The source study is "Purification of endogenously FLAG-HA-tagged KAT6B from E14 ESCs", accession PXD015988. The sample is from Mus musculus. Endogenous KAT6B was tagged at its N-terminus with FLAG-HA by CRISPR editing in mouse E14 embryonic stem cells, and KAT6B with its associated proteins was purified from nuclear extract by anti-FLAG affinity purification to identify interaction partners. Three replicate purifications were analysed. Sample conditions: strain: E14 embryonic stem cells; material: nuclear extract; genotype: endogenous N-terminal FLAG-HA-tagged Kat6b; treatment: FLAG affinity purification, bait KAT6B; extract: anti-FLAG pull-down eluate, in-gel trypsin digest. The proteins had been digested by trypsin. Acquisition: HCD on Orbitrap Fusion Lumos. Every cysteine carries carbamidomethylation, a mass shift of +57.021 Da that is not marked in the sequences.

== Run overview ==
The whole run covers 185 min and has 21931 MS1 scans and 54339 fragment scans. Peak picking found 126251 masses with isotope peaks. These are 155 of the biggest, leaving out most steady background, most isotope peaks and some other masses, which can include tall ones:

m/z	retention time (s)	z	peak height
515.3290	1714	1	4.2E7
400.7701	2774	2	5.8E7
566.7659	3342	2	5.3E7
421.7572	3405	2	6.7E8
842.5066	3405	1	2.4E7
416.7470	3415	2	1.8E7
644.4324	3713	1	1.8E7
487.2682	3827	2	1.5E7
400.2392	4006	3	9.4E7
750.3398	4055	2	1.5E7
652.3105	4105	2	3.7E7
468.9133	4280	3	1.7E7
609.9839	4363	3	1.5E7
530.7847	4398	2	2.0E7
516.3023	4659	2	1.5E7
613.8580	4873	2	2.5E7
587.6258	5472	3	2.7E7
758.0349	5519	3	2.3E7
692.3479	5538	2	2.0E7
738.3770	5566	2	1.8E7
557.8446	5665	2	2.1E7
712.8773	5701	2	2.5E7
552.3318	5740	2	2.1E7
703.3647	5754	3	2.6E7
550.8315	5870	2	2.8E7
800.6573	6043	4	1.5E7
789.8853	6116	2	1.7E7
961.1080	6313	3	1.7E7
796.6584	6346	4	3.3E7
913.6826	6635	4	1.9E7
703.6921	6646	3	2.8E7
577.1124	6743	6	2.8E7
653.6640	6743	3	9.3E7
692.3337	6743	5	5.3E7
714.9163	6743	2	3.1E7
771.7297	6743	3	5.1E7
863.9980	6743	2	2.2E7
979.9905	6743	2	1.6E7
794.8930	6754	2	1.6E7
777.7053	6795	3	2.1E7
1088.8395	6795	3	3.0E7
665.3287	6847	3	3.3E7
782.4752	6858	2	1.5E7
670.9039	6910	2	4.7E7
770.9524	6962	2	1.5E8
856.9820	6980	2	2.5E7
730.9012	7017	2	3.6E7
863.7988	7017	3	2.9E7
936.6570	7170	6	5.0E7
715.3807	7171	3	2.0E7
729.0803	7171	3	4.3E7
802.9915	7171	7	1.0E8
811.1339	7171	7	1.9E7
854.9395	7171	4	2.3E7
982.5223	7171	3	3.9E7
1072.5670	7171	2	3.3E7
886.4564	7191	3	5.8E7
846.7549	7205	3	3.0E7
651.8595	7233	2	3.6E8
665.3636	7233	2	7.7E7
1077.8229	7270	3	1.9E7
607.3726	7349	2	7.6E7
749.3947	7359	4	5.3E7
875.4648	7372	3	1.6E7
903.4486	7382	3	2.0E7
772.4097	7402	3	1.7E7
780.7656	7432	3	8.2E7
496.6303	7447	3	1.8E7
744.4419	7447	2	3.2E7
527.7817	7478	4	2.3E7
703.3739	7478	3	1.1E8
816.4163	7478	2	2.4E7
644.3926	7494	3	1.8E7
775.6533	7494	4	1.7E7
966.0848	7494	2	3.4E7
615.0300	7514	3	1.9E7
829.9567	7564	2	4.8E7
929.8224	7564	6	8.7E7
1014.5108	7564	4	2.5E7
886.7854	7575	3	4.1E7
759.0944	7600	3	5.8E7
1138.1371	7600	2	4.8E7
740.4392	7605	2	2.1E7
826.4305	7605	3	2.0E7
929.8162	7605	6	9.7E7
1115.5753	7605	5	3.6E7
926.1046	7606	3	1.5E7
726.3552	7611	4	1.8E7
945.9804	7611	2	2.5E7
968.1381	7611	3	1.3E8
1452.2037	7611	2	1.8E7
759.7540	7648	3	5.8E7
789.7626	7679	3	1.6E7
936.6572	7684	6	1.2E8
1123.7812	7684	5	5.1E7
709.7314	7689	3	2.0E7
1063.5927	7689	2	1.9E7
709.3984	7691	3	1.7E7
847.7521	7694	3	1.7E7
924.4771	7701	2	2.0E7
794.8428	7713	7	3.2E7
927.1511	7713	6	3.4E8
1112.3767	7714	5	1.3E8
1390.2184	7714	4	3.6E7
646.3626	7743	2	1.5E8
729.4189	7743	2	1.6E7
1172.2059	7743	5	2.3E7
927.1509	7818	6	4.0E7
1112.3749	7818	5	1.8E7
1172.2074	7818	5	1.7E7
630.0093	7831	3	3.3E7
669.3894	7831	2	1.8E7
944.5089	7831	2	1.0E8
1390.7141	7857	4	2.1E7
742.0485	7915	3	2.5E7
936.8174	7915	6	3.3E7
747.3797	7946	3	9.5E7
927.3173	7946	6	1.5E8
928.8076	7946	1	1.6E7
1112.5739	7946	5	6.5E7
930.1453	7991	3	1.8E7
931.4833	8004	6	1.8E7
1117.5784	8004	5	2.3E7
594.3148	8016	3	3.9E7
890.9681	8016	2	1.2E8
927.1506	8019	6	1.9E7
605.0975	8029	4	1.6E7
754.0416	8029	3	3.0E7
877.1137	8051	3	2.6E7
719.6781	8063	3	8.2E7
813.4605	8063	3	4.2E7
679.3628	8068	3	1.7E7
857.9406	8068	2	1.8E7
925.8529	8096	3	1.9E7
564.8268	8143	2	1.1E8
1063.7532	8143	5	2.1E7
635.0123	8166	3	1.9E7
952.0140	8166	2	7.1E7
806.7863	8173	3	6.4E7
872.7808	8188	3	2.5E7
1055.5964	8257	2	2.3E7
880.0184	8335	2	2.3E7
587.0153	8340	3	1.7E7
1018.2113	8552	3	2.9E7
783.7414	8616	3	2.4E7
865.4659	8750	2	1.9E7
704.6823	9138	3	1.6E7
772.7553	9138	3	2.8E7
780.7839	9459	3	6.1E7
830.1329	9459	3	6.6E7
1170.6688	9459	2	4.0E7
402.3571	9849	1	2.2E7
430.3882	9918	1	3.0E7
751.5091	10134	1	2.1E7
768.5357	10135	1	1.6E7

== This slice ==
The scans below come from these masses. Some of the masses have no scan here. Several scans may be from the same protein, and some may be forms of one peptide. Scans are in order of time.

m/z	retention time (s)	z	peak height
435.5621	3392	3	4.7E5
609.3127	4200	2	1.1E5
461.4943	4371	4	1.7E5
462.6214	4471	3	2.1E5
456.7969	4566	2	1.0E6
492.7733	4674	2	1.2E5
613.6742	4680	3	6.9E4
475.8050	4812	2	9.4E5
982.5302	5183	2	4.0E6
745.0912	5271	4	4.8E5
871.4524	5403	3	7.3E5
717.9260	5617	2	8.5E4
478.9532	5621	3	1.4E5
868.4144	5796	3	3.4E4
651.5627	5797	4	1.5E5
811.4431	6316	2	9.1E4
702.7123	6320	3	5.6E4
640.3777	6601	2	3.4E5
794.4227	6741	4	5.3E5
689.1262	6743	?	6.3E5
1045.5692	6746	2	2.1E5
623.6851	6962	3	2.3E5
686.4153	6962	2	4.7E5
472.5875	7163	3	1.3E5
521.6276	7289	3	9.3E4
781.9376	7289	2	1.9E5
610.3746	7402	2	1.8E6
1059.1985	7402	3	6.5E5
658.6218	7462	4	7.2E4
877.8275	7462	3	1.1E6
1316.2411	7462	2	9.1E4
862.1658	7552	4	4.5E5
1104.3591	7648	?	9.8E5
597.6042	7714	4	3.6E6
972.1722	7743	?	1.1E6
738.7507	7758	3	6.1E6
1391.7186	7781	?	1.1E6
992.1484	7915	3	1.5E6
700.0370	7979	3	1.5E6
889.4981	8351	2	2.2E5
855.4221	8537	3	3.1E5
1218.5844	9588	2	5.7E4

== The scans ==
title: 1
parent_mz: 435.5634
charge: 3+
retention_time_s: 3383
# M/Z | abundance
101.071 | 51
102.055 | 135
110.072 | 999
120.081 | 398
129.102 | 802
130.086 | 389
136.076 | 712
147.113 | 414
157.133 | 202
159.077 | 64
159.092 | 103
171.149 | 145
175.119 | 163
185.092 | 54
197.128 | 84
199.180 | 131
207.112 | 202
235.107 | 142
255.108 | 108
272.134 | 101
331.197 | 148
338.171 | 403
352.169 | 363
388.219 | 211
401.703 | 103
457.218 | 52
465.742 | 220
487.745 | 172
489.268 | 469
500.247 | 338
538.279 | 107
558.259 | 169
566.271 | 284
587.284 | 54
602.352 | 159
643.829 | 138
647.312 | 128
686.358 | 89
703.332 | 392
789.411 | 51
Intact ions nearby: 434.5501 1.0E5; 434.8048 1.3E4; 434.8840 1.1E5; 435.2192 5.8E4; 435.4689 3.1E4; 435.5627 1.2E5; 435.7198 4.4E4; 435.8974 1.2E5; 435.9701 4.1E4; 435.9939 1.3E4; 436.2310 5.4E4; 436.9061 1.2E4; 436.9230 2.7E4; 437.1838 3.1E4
Peptide: DRFFHITGPSK, very high, 99%
Peak annotations: immonium H 110.072; immonium F 120.081; y(1)-H2O 129.102; y(1)-NH3 130.086; y(1) 147.113; internal TG 159.077; internal PS 185.092; b(2)-NH3 255.108; b(2) 272.134; y(3) 331.197; b(5)++ 352.169; y(4) 388.219; b(8)++ 487.745; y(5) 489.268; a(4) 538.279; b(4) 566.271; y(6) 602.352; b(5) 703.332

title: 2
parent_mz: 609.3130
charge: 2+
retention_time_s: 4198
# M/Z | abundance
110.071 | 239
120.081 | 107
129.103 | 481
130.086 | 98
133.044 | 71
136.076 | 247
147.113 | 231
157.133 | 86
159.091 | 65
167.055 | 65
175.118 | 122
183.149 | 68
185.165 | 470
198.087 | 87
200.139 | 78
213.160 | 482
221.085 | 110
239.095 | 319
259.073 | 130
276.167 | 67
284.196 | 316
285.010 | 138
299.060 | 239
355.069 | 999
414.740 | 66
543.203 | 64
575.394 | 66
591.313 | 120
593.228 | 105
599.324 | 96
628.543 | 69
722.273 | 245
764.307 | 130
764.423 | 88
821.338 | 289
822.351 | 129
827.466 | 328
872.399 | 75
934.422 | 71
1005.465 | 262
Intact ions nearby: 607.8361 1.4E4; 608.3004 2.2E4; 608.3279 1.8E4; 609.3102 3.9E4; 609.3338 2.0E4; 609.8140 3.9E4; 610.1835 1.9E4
Peptide: VLALVEECER, very high, 99%
Peak annotations: immonium C(cam) 133.044; y(1) 175.118; a(2) 185.165; b(2) 213.160; b(3) 284.196; y(4) 593.228; y(5) 722.273; y(6) 821.338; y(7) 934.422; y(8) 1005.465

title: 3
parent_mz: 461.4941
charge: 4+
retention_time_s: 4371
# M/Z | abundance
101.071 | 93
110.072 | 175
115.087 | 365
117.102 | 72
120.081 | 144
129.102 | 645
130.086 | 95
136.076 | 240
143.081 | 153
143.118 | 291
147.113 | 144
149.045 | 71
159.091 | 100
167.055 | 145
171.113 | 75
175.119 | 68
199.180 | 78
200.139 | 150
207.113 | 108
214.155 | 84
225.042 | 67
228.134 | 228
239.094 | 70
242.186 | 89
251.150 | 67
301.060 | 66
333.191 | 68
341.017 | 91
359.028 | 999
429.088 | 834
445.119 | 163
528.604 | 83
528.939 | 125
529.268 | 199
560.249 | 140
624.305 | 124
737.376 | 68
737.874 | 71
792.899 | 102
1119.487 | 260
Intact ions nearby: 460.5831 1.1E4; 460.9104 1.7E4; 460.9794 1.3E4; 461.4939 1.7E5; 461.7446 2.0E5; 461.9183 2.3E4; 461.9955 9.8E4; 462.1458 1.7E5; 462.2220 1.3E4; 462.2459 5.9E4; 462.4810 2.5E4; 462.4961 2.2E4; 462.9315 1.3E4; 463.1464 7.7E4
Peptide: AAVQILKPEEHMYWK, high, 90%
Peak annotations: immonium Q 101.071; immonium H 110.072; a(2) 115.087; y(1)-H2O 129.102; y(1)-NH3 130.086; immonium Y 136.076; b(2) 143.081; y(1) 147.113; immonium W 159.091; a(3) 214.155; y(2) 333.191; y(8)++ 560.249; y(11)++ 737.376; y(11)++ isotope 737.874; y(12)-NH3++ 792.899; y(8) 1119.487

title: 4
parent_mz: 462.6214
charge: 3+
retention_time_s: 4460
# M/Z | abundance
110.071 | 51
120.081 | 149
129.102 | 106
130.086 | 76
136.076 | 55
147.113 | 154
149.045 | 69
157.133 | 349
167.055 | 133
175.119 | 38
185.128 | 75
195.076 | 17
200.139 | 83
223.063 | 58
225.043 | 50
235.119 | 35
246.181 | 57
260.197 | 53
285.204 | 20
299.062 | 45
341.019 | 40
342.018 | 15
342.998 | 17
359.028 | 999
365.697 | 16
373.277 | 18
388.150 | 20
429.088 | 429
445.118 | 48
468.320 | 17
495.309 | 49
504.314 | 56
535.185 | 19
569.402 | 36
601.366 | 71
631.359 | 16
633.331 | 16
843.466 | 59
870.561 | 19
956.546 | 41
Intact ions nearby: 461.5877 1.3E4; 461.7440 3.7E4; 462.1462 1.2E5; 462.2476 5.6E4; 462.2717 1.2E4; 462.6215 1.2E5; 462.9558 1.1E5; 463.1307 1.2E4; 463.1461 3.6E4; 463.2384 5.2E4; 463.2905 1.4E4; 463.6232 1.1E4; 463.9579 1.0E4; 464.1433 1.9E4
Peptide: ALPPHTLSPILVK, very high, 99%
Peak annotations: immonium H 110.071; y(1)-H2O 129.102; y(1)-NH3 130.086; y(1) 147.113; a(2) 157.133; b(2) 185.128; y(2) 246.181; y(5)++ 285.204; y(9)-H2O++ 495.309; y(9)++ 504.314; y(5) 569.402; y(11)++ 601.366; internal PPHTLS 633.331; y(8) 870.561

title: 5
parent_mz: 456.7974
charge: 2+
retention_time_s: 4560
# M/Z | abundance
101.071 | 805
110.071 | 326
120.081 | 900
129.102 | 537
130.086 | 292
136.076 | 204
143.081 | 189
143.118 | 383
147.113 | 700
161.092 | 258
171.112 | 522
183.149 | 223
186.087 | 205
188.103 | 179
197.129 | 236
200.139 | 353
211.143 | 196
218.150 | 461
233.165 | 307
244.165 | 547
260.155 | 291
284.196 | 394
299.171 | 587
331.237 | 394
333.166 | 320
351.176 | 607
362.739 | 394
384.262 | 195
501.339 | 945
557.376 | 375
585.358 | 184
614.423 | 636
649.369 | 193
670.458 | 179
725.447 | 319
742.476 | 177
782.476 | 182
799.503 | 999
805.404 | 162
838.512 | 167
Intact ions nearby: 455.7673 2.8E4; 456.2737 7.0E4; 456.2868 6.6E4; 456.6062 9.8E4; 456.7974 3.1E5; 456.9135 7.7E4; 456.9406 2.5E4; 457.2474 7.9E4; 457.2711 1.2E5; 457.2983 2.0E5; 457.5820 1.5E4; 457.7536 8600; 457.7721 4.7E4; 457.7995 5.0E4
Peptide: LGQLGLLAK, very high, 99%
Peak annotations: immonium Q 101.071; y(1)-H2O 129.102; y(1)-NH3 130.086; a(2) 143.118; y(1) 147.113; b(2) 171.112; internal GQ 186.087; y(2)-H2O 200.139; y(2) 218.150; internal LGL 284.196; b(3) 299.171; y(3) 331.237; y(5) 501.339; y(6) 614.423; y(7) 742.476; y(8)-NH3 782.476; y(8) 799.503

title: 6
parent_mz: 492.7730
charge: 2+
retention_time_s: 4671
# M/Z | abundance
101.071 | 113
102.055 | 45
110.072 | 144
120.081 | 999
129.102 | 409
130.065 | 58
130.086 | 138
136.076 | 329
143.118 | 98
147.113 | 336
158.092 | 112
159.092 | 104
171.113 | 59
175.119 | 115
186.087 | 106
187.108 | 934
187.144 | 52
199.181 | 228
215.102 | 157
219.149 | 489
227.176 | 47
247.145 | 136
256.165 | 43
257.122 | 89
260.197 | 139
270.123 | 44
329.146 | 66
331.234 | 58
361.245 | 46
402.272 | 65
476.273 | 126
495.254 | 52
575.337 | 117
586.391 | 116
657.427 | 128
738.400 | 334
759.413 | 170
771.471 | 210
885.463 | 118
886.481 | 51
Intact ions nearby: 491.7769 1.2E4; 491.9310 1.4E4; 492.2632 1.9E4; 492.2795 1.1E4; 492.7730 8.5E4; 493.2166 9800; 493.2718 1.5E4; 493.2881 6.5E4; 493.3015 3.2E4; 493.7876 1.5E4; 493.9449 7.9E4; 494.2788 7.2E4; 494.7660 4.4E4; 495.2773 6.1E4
Peptide: VFYVDTLK, very high, 99%
Peak annotations: immonium F 120.081; y(1)-H2O 129.102; y(1)-NH3 130.086; immonium Y 136.076; y(1) 147.113; a(2) 219.149; b(2) 247.145; y(2) 260.197; y(3) 361.245; y(4) 476.273; y(5) 575.337; y(6) 738.400; y(7) 885.463
Another precursor seems to contribute: DVNAAIAAIK, 2+, precursor 493.29. Ions: b(2) 215.102; b(3) 329.146; y(3) 331.234; y(4) 402.272; y(6) 586.391; y(7) 657.427; y(8) 771.471

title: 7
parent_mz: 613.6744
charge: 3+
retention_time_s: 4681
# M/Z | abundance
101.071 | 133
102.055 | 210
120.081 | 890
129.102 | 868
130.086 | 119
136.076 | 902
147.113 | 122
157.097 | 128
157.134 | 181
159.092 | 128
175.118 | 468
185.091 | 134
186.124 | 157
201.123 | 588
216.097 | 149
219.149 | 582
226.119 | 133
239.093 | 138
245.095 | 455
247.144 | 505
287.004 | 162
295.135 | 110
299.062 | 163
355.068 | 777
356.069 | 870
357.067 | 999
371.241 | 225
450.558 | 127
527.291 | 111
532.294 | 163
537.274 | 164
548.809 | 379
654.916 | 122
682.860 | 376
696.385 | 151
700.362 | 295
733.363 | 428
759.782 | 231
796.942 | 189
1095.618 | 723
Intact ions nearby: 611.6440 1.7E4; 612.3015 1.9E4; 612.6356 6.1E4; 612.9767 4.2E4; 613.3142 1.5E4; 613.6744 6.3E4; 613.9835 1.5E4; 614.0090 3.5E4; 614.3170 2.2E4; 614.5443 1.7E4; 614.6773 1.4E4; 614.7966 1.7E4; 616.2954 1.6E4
Peptide: VFSPQGKPDLNTALPVR, high, 90%
Peak annotations: immonium Q 101.071; immonium F 120.081; y(1) 175.118; y(3)++ 186.124; a(2) 219.149; b(2) 247.144; y(3) 371.241; y(13)-NH3++ 696.385; y(15)++ 796.942; y(10) 1095.618

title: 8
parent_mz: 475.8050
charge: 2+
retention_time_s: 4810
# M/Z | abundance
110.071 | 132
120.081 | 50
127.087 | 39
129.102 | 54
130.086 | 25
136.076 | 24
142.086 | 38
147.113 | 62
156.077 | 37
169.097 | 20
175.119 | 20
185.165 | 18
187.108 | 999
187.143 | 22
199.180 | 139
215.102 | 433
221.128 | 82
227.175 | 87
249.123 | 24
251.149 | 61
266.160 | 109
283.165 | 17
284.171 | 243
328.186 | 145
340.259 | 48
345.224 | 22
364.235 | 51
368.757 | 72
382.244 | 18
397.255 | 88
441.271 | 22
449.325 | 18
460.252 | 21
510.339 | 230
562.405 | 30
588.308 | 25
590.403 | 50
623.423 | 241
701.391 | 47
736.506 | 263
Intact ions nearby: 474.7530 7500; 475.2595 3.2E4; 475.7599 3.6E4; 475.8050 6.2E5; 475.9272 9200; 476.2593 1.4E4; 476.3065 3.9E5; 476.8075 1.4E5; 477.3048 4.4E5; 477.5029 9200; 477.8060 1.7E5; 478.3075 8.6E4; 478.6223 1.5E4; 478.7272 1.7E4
Peptide: DVLILLHK, very high, 99%
Peak annotations: immonium H 110.071; y(1)-H2O 129.102; y(1)-NH3 130.086; y(1) 147.113; a(2) 187.108; internal LI-CO 199.180; b(2) 215.102; internal LI 227.175; internal LH 251.149; y(2)-H2O 266.160; y(2) 284.171; b(3) 328.186; internal LIL 340.259; internal LLH 364.235; y(6)++ 368.757; y(3) 397.255; b(4) 441.271; y(4) 510.339; y(5) 623.423; y(6) 736.506

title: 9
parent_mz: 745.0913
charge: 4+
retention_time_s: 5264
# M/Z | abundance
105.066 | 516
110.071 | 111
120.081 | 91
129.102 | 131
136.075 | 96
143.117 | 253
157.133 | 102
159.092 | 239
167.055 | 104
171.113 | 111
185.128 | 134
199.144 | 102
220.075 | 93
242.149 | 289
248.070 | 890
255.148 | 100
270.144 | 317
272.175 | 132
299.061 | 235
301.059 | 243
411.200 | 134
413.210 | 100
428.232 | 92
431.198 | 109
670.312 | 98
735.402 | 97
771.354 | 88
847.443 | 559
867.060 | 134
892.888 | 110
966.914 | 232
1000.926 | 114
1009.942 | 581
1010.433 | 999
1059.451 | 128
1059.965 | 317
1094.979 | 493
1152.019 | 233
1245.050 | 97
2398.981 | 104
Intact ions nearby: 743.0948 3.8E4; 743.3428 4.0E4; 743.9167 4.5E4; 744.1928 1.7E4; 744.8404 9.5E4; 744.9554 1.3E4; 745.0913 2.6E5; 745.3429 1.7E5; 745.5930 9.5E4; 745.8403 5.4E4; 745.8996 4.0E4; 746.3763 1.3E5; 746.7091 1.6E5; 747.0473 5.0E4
Peptide: SCIQWLAVSFSGREPEDENTQEHEK picked at isotope +1, high, 85% or SCIQWLAVSFSGREPEDEN(deam)TQEHEK, very low, 5%
Peak annotations under the best match: immonium H 110.071; immonium F 120.081; y(1)-H2O 129.102; immonium W 159.092; a(2) 220.075; b(2) 248.070; y(3) 413.210; y(5) 670.312; y(6) 771.354; y(15)++ 892.888; y(17)-H2O++ 1000.926; y(17)++ 1009.942; y(18)++ 1059.451; y(19)++ 1094.979

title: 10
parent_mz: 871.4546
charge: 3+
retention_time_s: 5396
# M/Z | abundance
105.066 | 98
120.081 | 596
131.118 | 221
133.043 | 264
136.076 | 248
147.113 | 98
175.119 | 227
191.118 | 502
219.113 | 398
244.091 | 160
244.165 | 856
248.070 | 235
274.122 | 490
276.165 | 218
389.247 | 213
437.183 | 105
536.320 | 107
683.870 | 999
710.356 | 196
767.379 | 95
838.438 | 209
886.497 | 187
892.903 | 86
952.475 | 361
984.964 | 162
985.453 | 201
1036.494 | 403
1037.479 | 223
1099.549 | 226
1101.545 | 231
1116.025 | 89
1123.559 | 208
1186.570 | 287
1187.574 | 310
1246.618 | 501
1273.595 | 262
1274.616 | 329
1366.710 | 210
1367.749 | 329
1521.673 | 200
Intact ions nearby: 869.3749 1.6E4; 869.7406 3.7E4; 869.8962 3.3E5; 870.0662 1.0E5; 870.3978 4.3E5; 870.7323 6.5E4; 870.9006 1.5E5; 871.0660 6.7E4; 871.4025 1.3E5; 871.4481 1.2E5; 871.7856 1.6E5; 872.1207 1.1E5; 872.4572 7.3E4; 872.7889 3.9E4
Peptide: ATLTHWGPGDPLPGPTQGSVGQTIPK, high, 90%
Peak annotations: y(1) 147.113; y(2) 244.165; y(14)++ 683.870; b(6) 710.356; b(7) 767.379; y(9) 886.497; b(10) 1036.494; b(12) 1246.618; y(14) 1366.710
Another precursor seems to contribute: AFSCSSFNSNTFLTR, 2+, precursor 869.90. Ions: y(1) 175.119; b(2) 219.113; y(2) 276.165; y(3) 389.247; y(4) 536.320; y(7) 838.438; y(9) 1099.549

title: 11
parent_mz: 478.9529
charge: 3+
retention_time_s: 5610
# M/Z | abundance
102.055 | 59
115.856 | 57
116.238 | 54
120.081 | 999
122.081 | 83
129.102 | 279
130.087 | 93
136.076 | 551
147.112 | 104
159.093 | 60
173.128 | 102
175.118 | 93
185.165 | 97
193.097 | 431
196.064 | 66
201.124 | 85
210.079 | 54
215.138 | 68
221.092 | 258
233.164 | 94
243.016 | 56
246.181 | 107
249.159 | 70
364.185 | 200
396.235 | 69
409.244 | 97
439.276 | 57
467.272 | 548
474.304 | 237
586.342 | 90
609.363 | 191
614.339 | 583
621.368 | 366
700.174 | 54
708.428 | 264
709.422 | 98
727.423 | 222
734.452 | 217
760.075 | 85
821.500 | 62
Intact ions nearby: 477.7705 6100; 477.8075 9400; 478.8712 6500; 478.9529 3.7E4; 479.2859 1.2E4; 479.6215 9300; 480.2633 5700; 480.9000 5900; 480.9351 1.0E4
Peptide: RAPAAFLVSLYVK, very high, 99%
Peak annotations: immonium F 120.081; y(1)-H2O 129.102; y(1)-NH3 130.087; immonium Y 136.076; y(1) 147.112; internal SL-CO 173.128; internal SL 201.124; y(2) 246.181; internal SLY 364.185; b(4) 396.235; y(3) 409.244; a(5) 439.276; b(5) 467.272; a(6) 586.342; y(5) 609.363; b(6) 614.339; y(6) 708.428; b(7) 727.423

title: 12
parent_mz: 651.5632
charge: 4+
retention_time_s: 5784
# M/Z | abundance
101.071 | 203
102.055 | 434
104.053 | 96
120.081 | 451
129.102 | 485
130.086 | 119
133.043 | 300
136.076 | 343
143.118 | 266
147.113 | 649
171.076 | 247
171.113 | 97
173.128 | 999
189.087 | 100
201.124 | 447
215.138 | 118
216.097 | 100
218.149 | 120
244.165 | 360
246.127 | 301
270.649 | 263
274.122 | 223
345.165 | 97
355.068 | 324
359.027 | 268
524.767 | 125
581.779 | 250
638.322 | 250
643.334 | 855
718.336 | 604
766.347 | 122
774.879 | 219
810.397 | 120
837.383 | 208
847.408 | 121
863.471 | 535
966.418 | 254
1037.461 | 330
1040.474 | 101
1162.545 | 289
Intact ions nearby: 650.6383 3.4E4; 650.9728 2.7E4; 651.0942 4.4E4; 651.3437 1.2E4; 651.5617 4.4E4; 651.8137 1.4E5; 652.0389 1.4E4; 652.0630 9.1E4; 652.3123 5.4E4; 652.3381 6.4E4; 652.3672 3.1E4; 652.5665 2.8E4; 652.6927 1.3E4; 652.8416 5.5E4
Peptide: ESPFHSVAEALCLDSLNEKEEAK, high, 90%
Peak annotations: a(1) 102.055; immonium F 120.081; y(1)-H2O 129.102; y(1)-NH3 130.086; immonium C(cam) 133.043; internal VA-CO 143.118; y(1) 147.113; internal VA 171.113; a(2) 189.087; y(2)-NH3 201.124; y(2) 218.149; internal LC-CO 246.127; internal LC 274.122; y(10)++ 581.779; y(11)++ 638.322; y(12)++ 718.336; b(7)-H2O 766.347; y(13)++ 774.879; y(14)++ 810.397; b(8)-H2O 837.383; y(7) 847.408; b(9)-H2O 966.418; b(10)-H2O 1037.461; y(10) 1162.545

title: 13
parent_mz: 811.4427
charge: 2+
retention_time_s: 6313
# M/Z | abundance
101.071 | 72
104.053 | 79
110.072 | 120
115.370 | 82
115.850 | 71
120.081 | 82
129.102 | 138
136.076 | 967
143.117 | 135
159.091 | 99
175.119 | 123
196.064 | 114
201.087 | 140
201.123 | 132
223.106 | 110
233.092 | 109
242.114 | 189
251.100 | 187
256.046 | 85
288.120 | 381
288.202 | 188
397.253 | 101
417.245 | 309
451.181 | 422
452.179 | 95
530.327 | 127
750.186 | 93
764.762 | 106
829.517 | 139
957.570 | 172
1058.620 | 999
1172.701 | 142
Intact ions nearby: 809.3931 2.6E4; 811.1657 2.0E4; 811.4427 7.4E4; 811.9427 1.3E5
Peptide: YSEAITQSVLIELR, very high, 99%
Peak annotations: immonium Q 101.071; immonium Y 136.076; y(1) 175.119; internal EA 201.087; a(2) 223.106; b(2)-H2O 233.092; b(2) 251.100; internal SEA 288.120; y(2) 288.202; y(3) 417.245; b(4) 451.181; y(4) 530.327; y(7) 829.517; y(8) 957.570; y(9) 1058.620

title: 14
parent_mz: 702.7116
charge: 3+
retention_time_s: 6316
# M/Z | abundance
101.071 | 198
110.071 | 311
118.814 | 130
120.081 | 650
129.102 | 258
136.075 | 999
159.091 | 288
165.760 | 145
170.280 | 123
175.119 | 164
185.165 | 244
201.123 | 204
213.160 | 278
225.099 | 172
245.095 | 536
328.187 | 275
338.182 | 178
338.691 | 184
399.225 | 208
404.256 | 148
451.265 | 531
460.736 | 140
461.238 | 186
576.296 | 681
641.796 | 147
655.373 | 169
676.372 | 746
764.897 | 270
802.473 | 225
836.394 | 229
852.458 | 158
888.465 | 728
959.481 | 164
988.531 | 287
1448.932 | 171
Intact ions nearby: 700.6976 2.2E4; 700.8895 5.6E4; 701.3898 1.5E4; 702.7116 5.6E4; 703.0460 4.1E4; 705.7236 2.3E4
Peptide: SHILPQPM(ox)VVADLLGDSAVK, high, 90%
Peak annotations: immonium Q 101.071; immonium H 110.071; y(1)-H2O 129.102; b(2) 225.099; b(3) 338.182; b(6)++ 338.691; internal VADL 399.225; y(4) 404.256; b(4) 451.265; b(8)++ 460.736; y(6) 576.296; b(6) 676.372; y(8) 802.473; y(10) 988.531

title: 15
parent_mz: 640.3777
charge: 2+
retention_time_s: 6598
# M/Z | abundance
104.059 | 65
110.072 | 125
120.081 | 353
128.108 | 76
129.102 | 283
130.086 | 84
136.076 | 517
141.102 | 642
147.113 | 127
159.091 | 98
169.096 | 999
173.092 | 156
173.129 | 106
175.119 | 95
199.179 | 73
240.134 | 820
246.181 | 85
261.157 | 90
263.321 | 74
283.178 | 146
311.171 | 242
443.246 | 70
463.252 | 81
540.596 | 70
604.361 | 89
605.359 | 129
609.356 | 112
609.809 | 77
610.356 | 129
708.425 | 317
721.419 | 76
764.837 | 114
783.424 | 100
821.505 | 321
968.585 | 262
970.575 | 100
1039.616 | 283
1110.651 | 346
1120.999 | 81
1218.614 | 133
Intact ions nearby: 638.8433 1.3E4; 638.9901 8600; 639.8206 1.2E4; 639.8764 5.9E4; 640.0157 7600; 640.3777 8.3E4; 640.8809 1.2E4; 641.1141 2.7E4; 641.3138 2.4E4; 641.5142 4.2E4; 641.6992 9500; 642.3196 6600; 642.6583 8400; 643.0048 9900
Peptide: APAAFLVSLYVK picked at isotope +1, very high, 99%
Peak annotations: immonium F 120.081; y(1)-H2O 129.102; y(1)-NH3 130.086; immonium Y 136.076; a(2) 141.102; y(1) 147.113; b(2) 169.096; b(3) 240.134; y(2) 246.181; internal FL 261.157; a(4) 283.178; b(4) 311.171; internal VSLY 463.252; y(11)++ 604.361; y(5) 609.356; y(5) isotope 610.356; y(6) 708.425; y(7) 821.505; y(8) 968.585; y(9) 1039.616; y(10) 1110.651

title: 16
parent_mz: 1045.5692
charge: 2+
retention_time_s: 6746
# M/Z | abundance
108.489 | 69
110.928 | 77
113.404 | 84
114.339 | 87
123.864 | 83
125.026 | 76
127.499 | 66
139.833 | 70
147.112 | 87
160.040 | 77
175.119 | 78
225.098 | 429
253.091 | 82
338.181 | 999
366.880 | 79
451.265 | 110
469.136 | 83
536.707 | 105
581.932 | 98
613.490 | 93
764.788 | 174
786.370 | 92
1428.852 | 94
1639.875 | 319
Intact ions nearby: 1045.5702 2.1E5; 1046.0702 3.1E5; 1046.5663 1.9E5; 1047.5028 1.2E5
Compared with scan 14, the neutral mass is about 15.99 Da lighter. Shared peaks include scan 14's b(2), b(3) and b(4).
Peptide: SHILPQPMVVADLLGDSAVK, low, 60%
Peak annotations: y(1) 147.112; b(2) 225.098; b(3) 338.181; b(4) 451.265; y(16) 1639.875

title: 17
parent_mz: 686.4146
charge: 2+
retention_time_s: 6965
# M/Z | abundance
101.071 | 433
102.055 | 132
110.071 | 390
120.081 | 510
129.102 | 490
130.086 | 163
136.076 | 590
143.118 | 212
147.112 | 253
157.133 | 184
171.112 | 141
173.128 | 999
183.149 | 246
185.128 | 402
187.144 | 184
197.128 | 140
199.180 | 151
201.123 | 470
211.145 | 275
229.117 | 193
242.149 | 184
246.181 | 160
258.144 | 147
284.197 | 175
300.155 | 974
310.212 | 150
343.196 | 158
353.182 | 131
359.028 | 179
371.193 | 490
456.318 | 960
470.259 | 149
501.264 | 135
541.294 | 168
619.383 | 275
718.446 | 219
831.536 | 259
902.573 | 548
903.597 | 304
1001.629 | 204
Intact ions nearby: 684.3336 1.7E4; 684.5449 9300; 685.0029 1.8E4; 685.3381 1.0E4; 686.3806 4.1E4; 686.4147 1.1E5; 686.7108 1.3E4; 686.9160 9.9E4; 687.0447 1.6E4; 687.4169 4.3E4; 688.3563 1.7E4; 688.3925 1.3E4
Peptide: ADLAVAIVYPLVK, high, 95%
Peak annotations: y(1)-H2O 129.102; y(1)-NH3 130.086; immonium Y 136.076; internal AV-CO 143.118; y(1) 147.112; internal LA-CO 157.133; internal AV 171.112; internal PL-CO 183.149; internal LA 185.128; internal DL-CO 201.123; internal PL 211.145; internal DL 229.117; internal AVA 242.149; y(2) 246.181; internal LAV 284.197; b(3) 300.155; internal PLV 310.212; a(4) 343.196; b(4)-H2O 353.182; b(4) 371.193; y(4) 456.318; b(5) 470.259; b(6) 541.294; y(5) 619.383; y(6) 718.446; y(7) 831.536; y(8) 902.573; y(9) 1001.629

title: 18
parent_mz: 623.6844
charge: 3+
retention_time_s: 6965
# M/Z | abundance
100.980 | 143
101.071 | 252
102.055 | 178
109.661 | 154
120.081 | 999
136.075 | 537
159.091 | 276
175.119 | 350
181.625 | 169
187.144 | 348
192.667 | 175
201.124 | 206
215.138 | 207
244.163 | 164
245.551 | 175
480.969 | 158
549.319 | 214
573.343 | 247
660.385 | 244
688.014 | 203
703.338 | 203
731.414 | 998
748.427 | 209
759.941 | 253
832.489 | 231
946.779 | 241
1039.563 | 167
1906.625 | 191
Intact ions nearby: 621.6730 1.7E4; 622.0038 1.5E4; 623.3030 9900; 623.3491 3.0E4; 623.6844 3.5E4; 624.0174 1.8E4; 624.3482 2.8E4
Peptide: TLSSAHAAVSLVASWVLR picked at isotope +1, high, 90%
Peak annotations: immonium W 159.091; y(1) 175.119; a(2) 187.144; b(2) 215.138; y(4) 573.343; y(5) 660.385; y(6) 731.414

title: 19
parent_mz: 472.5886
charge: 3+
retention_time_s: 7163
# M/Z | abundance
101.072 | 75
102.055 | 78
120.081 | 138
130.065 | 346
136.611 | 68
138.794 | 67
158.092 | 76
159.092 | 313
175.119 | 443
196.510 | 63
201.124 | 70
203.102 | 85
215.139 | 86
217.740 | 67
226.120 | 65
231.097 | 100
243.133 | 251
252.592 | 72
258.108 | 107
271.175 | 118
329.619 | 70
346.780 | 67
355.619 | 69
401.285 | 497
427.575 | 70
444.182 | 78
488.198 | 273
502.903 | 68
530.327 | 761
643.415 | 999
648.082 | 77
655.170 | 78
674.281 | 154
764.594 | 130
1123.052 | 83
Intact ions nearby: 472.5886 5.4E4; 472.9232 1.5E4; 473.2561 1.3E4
Peptide: TEQEWVLEILR, very high, 99%
Peak annotations: immonium Q 101.072; immonium E 102.055; y(1)-NH3 158.092; immonium W 159.092; y(1) 175.119; a(2) 203.102; internal LE-CO 215.139; b(2) 231.097; internal LE 243.133; internal EQ 258.108; y(2)-NH3 271.175; y(3) 401.285; b(4) 488.198; y(4) 530.327; y(5) 643.415; b(5) 674.281

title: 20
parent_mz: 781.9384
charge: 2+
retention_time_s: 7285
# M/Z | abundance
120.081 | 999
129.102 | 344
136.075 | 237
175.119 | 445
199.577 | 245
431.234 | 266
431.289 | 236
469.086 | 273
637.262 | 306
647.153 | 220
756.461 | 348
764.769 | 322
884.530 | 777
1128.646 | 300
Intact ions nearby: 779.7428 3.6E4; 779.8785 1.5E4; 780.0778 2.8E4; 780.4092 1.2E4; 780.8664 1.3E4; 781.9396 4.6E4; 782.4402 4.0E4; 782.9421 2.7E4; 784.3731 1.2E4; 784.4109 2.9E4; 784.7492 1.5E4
Peptide: FSTVMLQLLVAQGR, high, 90%
Peak annotations: immonium F 120.081; y(1) 175.119; y(4) 431.234; y(7) 756.461; y(8) 884.530; y(10) 1128.646

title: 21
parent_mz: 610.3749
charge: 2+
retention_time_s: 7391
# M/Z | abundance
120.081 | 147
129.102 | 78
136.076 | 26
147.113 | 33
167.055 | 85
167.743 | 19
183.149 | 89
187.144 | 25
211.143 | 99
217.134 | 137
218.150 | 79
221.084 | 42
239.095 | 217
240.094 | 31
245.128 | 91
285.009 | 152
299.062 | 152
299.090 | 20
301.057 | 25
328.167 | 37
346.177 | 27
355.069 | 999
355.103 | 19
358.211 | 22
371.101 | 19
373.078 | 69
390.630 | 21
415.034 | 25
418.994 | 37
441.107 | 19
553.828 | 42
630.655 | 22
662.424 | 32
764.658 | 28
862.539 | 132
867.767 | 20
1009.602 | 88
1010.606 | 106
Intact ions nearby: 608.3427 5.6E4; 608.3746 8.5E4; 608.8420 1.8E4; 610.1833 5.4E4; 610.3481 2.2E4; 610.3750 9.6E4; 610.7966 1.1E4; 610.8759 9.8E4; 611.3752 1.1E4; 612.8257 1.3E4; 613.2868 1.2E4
Peptide: LPFTVALFIAK, very high, 99%
Peak annotations: immonium F 120.081; y(1)-H2O 129.102; y(1) 147.113; a(2) 183.149; b(2) 211.143; y(2) 218.150; internal PFT-H2O 328.167; internal PFT 346.177; b(3) 358.211; y(10)++ 553.828; y(6) 662.424; y(8) 862.539; y(9) 1009.602; y(9) isotope 1010.606

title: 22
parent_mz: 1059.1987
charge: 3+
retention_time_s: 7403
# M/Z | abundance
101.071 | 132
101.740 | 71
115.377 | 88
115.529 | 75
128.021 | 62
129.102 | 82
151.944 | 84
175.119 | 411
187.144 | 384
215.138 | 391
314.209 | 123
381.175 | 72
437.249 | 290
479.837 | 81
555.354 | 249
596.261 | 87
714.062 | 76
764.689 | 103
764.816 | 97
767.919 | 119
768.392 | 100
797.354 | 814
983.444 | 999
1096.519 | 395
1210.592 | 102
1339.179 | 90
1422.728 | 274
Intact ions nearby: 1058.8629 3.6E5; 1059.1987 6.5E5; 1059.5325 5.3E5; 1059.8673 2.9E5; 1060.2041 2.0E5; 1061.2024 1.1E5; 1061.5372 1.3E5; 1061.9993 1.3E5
Peptide: TLVQLLASSHQDQLQSSELLWCAEYVR picked at isotope +1, low, 60% or TLVQLLASSHQDQ(deam)LQSSELLWCAEYVR, very low, 15% or TLVQLLASSHQ(deam)DQLQSSELLWCAEYVR, very low, 15%
Peak annotations under the best match: immonium Q 101.071; y(1) 175.119; a(2) 187.144; b(2) 215.138; b(3) 314.209; y(3) 437.249; b(5) 555.354; b(14)++ 767.919; y(6) 797.354; y(7) 983.444; y(8) 1096.519

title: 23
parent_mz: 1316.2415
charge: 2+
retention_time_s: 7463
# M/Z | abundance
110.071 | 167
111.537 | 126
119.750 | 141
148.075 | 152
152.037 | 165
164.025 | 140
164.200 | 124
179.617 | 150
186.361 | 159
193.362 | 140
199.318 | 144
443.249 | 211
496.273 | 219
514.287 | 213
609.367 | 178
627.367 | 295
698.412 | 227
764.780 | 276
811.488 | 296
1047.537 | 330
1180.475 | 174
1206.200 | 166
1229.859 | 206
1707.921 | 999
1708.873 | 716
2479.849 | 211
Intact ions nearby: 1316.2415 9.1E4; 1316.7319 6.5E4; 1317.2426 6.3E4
Peptide: EVTLALLALPEAHLLTQQGTQSLGK, high, 90%
Peak annotations: immonium H 110.071; b(4) 443.249; b(5)-H2O 496.273; b(5) 514.287; b(6)-H2O 609.367; b(6) 627.367; b(8) 811.488; y(10) 1047.537; y(16) 1707.921

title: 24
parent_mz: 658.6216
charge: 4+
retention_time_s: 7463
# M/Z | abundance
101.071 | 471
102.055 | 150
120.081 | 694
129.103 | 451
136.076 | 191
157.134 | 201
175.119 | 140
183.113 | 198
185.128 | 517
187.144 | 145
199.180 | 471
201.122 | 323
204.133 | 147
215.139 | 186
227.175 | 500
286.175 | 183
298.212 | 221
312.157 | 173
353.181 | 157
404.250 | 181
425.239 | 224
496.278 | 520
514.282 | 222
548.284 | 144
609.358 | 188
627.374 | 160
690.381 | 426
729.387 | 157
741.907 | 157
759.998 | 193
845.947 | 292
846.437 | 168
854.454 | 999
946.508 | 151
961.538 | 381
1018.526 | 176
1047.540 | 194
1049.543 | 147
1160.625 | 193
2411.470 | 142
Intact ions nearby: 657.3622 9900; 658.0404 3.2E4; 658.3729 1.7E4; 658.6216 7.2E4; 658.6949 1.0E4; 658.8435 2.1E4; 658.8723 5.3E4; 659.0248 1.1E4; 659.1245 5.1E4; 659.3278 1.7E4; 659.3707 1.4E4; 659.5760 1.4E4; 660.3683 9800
The same neutral mass as scan 23, at another charge and at about the same time. The peaks in common include that scan's b(5), b(6) and y(10).
Peptide: EVTLALLALPEAHLLTQQGTQSLGK, high, 90%
Peak annotations: immonium Q 101.071; a(1) 102.055; y(1)-H2O 129.103; internal LA-CO 157.134; internal LA 185.128; internal TL-CO 187.144; internal LL-CO 199.180; a(2) 201.122; y(2) 204.133; internal TL 215.139; internal LL 227.175; internal TLA 286.175; internal LAL 298.212; b(3)-H2O 312.157; y(4) 404.250; b(4)-H2O 425.239; b(5)-H2O 496.278; b(5) 514.282; internal PEAHL 548.284; b(6)-H2O 609.358; b(6) 627.374; y(7) 690.381; y(16)-NH3++ 845.947; y(16)++ 854.454; y(9) 946.508; y(10) 1047.540; y(11) 1160.625

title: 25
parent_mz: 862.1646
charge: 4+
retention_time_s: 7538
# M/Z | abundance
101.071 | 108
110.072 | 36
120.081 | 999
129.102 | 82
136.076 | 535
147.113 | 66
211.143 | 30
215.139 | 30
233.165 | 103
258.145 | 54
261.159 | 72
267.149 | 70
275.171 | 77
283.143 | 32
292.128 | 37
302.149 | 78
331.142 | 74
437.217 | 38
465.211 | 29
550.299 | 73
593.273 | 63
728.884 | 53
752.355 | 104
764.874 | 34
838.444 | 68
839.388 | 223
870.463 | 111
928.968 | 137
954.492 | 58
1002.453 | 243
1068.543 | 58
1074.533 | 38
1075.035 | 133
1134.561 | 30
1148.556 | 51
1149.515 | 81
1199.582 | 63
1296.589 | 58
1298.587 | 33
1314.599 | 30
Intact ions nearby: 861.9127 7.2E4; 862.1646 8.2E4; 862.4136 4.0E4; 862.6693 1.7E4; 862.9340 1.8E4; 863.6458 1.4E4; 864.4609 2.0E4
Peptide: FLLSHENLNMDKLPGFYQFFYSSDFQQK picked at isotope +2, high, 95% or FLLSHENLNMDKLPGFYQ(deam)FFYSSDFQQK picked at isotope +1, very low, 5%
Peak annotations under the best match: immonium Q 101.071; immonium H 110.072; immonium F 120.081; y(1)-H2O 129.102; immonium Y 136.076; y(1) 147.113; internal LP 211.143; a(2) 233.165; y(2)-NH3 258.145; b(2) 261.159; y(2) 275.171; internal YQ 292.128; internal PGF 302.149; internal PGFY 465.211; y(4) 550.299; internal PGFYQ 593.273; y(6) 752.355; y(7) 839.388; b(16)++ 928.968; b(8) 954.492; y(8) 1002.453; b(9) 1068.543; b(18)++ 1074.533; b(18)++ isotope 1075.035; y(9) 1149.515; b(10) 1199.582; y(10) 1296.589; b(11) 1314.599

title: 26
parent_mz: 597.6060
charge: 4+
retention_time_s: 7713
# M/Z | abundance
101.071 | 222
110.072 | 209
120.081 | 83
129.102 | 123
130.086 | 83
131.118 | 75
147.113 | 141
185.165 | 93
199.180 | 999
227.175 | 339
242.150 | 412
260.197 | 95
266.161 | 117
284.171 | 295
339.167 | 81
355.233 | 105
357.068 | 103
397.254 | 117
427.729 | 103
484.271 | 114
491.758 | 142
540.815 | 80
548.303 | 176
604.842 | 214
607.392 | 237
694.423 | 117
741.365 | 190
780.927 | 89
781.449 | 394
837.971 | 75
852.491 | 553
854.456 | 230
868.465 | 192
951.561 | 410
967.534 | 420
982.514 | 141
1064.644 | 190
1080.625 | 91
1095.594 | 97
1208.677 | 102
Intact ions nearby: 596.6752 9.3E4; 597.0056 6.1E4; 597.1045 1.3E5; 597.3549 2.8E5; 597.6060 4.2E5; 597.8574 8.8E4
Peptide: LLAAHFSAGVLQLLVASSPILHK picked at isotope +2, very high, 99%
Peak annotations: immonium Q 101.071; immonium H 110.072; immonium F 120.081; y(1)-H2O 129.102; y(1)-NH3 130.086; y(1) 147.113; a(2) 199.180; b(2) 227.175; internal LQ 242.150; y(2)-H2O 266.161; y(2) 284.171; internal LQL 355.233; y(3) 397.254; b(10)++ 484.271; b(11)++ 540.815; b(12)++ 604.842; y(5) 607.392; y(6) 694.423; y(7) 781.449; y(8) 852.491; b(9) 868.465; y(9) 951.561; b(10) 967.534; y(10) 1064.644; b(11) 1080.625; b(12) 1208.677

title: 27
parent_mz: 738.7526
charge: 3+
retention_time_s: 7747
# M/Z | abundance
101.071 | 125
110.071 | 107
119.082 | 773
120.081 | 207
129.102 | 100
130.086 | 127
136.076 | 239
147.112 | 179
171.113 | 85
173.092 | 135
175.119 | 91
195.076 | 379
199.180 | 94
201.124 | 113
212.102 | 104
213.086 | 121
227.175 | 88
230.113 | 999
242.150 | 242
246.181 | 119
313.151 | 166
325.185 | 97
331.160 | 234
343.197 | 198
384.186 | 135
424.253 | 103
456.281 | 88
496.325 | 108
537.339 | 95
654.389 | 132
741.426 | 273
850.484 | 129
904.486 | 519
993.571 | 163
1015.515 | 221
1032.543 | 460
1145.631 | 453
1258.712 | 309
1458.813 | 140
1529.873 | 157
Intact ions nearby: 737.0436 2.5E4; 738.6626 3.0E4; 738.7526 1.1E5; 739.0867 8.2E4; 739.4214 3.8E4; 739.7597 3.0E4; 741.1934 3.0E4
Peptide: TQTALGIASLLLQYSGTHLVK, very high, 99%
Peak annotations: immonium Q 101.071; immonium H 110.071; y(1)-H2O 129.102; y(1)-NH3 130.086; immonium Y 136.076; y(1) 147.112; internal LG 171.113; internal TA 173.092; internal LL-CO 199.180; internal SL 201.124; b(2)-H2O 212.102; b(2)-NH3 213.086; internal LL 227.175; b(2) 230.113; internal LQ 242.150; y(2) 246.181; b(3)-H2O 313.151; b(3) 331.160; internal TALG 343.197; b(4)-H2O 384.186; y(4) 496.325; y(6) 654.389; y(7) 741.426; y(16)++ 850.484; y(8) 904.486; y(9)-NH3 1015.515; y(9) 1032.543; y(10) 1145.631; y(11) 1258.712; y(13) 1458.813; y(14) 1529.873

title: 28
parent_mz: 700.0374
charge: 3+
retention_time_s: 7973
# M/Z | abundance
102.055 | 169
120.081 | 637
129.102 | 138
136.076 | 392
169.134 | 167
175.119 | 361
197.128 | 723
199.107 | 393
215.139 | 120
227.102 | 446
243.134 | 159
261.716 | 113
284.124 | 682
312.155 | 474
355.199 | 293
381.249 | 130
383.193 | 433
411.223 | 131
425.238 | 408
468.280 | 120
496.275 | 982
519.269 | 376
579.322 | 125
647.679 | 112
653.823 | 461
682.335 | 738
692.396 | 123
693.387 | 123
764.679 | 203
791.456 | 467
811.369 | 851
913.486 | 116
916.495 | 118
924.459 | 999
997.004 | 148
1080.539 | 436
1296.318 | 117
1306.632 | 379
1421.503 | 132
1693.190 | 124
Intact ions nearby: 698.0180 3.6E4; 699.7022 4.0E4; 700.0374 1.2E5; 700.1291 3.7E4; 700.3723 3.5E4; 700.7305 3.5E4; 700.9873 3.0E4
Peptide: DPVLAPVVPEGVLEYCLAR picked at isotope +1, very high, 99%
Peak annotations: immonium E 102.055; immonium Y 136.076; internal PV-CO 169.134; y(1) 175.119; internal PV 197.128; internal PE-CO 199.107; internal LE-CO 215.139; internal PE 227.102; internal LE 243.134; internal PEG 284.124; b(3) 312.155; internal PVLA 381.249; internal VPEG 383.193; b(4) 425.238; a(5) 468.280; b(5) 496.275; y(4) 519.269; y(11)++ 653.823; y(5) 682.335; b(7) 692.396; b(8) 791.456; y(6) 811.369; y(7) 924.459; y(9) 1080.539; y(11) 1306.632

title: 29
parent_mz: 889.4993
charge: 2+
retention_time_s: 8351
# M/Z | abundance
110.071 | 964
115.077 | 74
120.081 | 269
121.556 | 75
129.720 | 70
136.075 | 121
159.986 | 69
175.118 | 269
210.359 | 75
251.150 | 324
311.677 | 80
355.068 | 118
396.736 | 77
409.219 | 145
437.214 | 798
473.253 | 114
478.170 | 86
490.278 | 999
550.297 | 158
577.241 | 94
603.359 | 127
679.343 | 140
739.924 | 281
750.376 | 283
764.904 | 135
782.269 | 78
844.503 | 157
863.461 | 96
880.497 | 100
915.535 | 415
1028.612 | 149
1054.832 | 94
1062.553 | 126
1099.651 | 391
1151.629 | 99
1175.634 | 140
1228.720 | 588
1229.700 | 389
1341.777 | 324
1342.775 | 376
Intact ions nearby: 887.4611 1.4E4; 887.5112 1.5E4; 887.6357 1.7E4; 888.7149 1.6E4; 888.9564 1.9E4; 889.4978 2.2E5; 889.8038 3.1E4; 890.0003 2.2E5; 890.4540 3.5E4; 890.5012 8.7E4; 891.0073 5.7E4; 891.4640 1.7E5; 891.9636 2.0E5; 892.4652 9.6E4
Peptide: DALHLEALAQLIPFAR, very high, 99%
Peak annotations: immonium H 110.071; immonium F 120.081; y(1) 175.118; internal LH 251.150; a(4) 409.219; b(4) 437.214; y(4)-NH3 473.253; y(4) 490.278; b(5) 550.297; y(5) 603.359; b(6) 679.343; y(13)++ 739.924; b(7) 750.376; y(7) 844.503; b(8) 863.461; precursor-H2O++ 880.497; y(8) 915.535; y(9) 1028.612; b(10) 1062.553; y(10) 1099.651; b(11) 1175.634; y(11) 1228.720; y(12) 1341.777; y(12) isotope 1342.775

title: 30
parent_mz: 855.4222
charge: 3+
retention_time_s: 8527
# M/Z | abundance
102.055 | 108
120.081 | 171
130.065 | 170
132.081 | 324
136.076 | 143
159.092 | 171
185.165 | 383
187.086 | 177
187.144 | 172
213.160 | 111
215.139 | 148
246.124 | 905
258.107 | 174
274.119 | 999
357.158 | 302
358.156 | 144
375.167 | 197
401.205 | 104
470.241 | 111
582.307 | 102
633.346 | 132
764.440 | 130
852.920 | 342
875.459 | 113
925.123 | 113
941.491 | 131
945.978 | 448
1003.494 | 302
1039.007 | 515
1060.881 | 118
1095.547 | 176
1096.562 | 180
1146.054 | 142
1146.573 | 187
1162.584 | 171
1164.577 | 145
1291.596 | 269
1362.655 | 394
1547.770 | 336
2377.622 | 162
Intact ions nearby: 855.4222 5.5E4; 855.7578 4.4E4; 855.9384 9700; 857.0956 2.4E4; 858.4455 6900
Peptide: SWTLADSVSAALAESAEELGSWRK, high, 90%
Peak annotations: immonium E 102.055; immonium W 159.092; internal TL-CO 187.144; internal TL 215.139; a(2) 246.124; b(2) 274.119; b(3)-H2O 357.158; b(3) 375.167; internal TLAD 401.205; b(4)-H2O 470.241; y(5) 633.346; y(16)++ 852.920; y(7) 875.459; y(18)++ 945.978; y(19)++ 1003.494; y(20)++ 1039.007; y(21)++ 1095.547; y(10) 1162.584; y(12) 1362.655

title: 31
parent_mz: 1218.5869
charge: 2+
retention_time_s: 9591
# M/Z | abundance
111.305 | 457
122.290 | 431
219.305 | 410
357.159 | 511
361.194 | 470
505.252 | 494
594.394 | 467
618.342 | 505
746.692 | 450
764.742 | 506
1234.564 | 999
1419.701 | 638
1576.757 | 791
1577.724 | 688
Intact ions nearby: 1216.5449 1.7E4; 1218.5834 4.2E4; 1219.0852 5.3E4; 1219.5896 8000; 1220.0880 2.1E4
Peptide: SWTLADSVSAALAESAEELGSWR, low, 60%
Peak annotations: b(3)-H2O 357.159; y(2) 361.194; y(4) 505.252; y(5) 618.342; y(11) 1234.564; y(15) 1576.757

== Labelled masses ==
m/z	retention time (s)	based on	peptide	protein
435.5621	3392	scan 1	DRFFHITGPSK	Urb1
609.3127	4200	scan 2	VLALVEECER	Tfip11
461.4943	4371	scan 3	AAVQILKPEEHMYWK	Urb1
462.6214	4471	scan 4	ALPPHTLSPILVK	Urb1
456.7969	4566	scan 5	LGQLGLLAK	Urb1
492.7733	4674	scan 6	VFYVDTLK	Wdr3
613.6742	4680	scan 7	VFSPQGKPDLNTALPVR	a variant or close relative of Mbd3
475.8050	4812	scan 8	DVLILLHK	Urb1
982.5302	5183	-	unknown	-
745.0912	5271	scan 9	SCIQWLAVSFSGREPEDENTQEHEK picked at isotope +1	Urb1
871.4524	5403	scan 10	ATLTHWGPGDPLPGPTQGSVGQTIPK	Urb1
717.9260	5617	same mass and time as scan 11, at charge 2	RAPAAFLVSLYVK	Urb1
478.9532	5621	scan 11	RAPAAFLVSLYVK	Urb1
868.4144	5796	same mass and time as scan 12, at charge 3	ESPFHSVAEALCLDSLNEKEEAK	Urb1
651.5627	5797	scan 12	ESPFHSVAEALCLDSLNEKEEAK	Urb1
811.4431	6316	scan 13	YSEAITQSVLIELR	Urb1
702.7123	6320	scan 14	SHILPQPM(ox)VVADLLGDSAVK	Urb1
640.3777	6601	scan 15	APAAFLVSLYVK picked at isotope +1	Urb1
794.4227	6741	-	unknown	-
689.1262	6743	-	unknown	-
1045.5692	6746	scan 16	SHILPQPMVVADLLGDSAVK (uncertain)	Urb1, if the peptide is right
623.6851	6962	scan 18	TLSSAHAAVSLVASWVLR picked at isotope +1	Urb1
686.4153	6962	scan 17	ADLAVAIVYPLVK	Tfip11
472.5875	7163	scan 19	TEQEWVLEILR	Urb1
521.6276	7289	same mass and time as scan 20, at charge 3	FSTVMLQLLVAQGR	Urb1
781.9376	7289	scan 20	FSTVMLQLLVAQGR	Urb1
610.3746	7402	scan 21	LPFTVALFIAK	Urb1
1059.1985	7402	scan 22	TLVQLLASSHQDQLQSSELLWCAEYVR picked at isotope +1 (uncertain)	Urb1
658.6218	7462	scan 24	EVTLALLALPEAHLLTQQGTQSLGK	Urb1
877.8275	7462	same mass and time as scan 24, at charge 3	EVTLALLALPEAHLLTQQGTQSLGK	Urb1
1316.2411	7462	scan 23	EVTLALLALPEAHLLTQQGTQSLGK	Urb1
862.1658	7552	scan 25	FLLSHENLNMDKLPGFYQFFYSSDFQQK picked at isotope +2	Urb1
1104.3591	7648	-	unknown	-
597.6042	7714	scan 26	LLAAHFSAGVLQLLVASSPILHK picked at isotope +2	Urb1
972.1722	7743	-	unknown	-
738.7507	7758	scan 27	TQTALGIASLLLQYSGTHLVK	Urb1
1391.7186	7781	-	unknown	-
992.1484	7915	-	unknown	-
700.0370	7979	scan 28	DPVLAPVVPEGVLEYCLAR picked at isotope +1	Urb1
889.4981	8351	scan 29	DALHLEALAQLIPFAR	Urb1
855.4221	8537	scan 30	SWTLADSVSAALAESAEELGSWRK	Urb1
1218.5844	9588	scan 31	SWTLADSVSAALAESAEELGSWR (uncertain)	Urb1, if the peptide is right

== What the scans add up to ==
- Scans 1, 3, 4, 5, 8, 9, 10, 11, 12, 13, 14, 15, 18, 19, 20, 21, 22, 23, 24, 25, 26, 27, 28, 29 and 30: 24 peptides of Nucleolar pre-ribosomal-associated protein 1 (Urb1, Q571H0). These scans cover residues 1029-1087, 1120-1144, 1154-1180, 1205-1223, 1225-1245, 1305-1331, 1354-1377, 1382-1406, 1725-1750, 1754-1792, 1976-1983, 2060-2085, 2088-2105, 2126-2145, 2172-2185 and 2187-2222 of its 2274 residues. Scans 16 and 31 may belong here too.
- Scans 2 and 17: 2 peptides of Tuftelin-interacting protein 11 (Tfip11, Q9ERA6). These scans cover residues 377-386 and 422-434 of its 838 residues.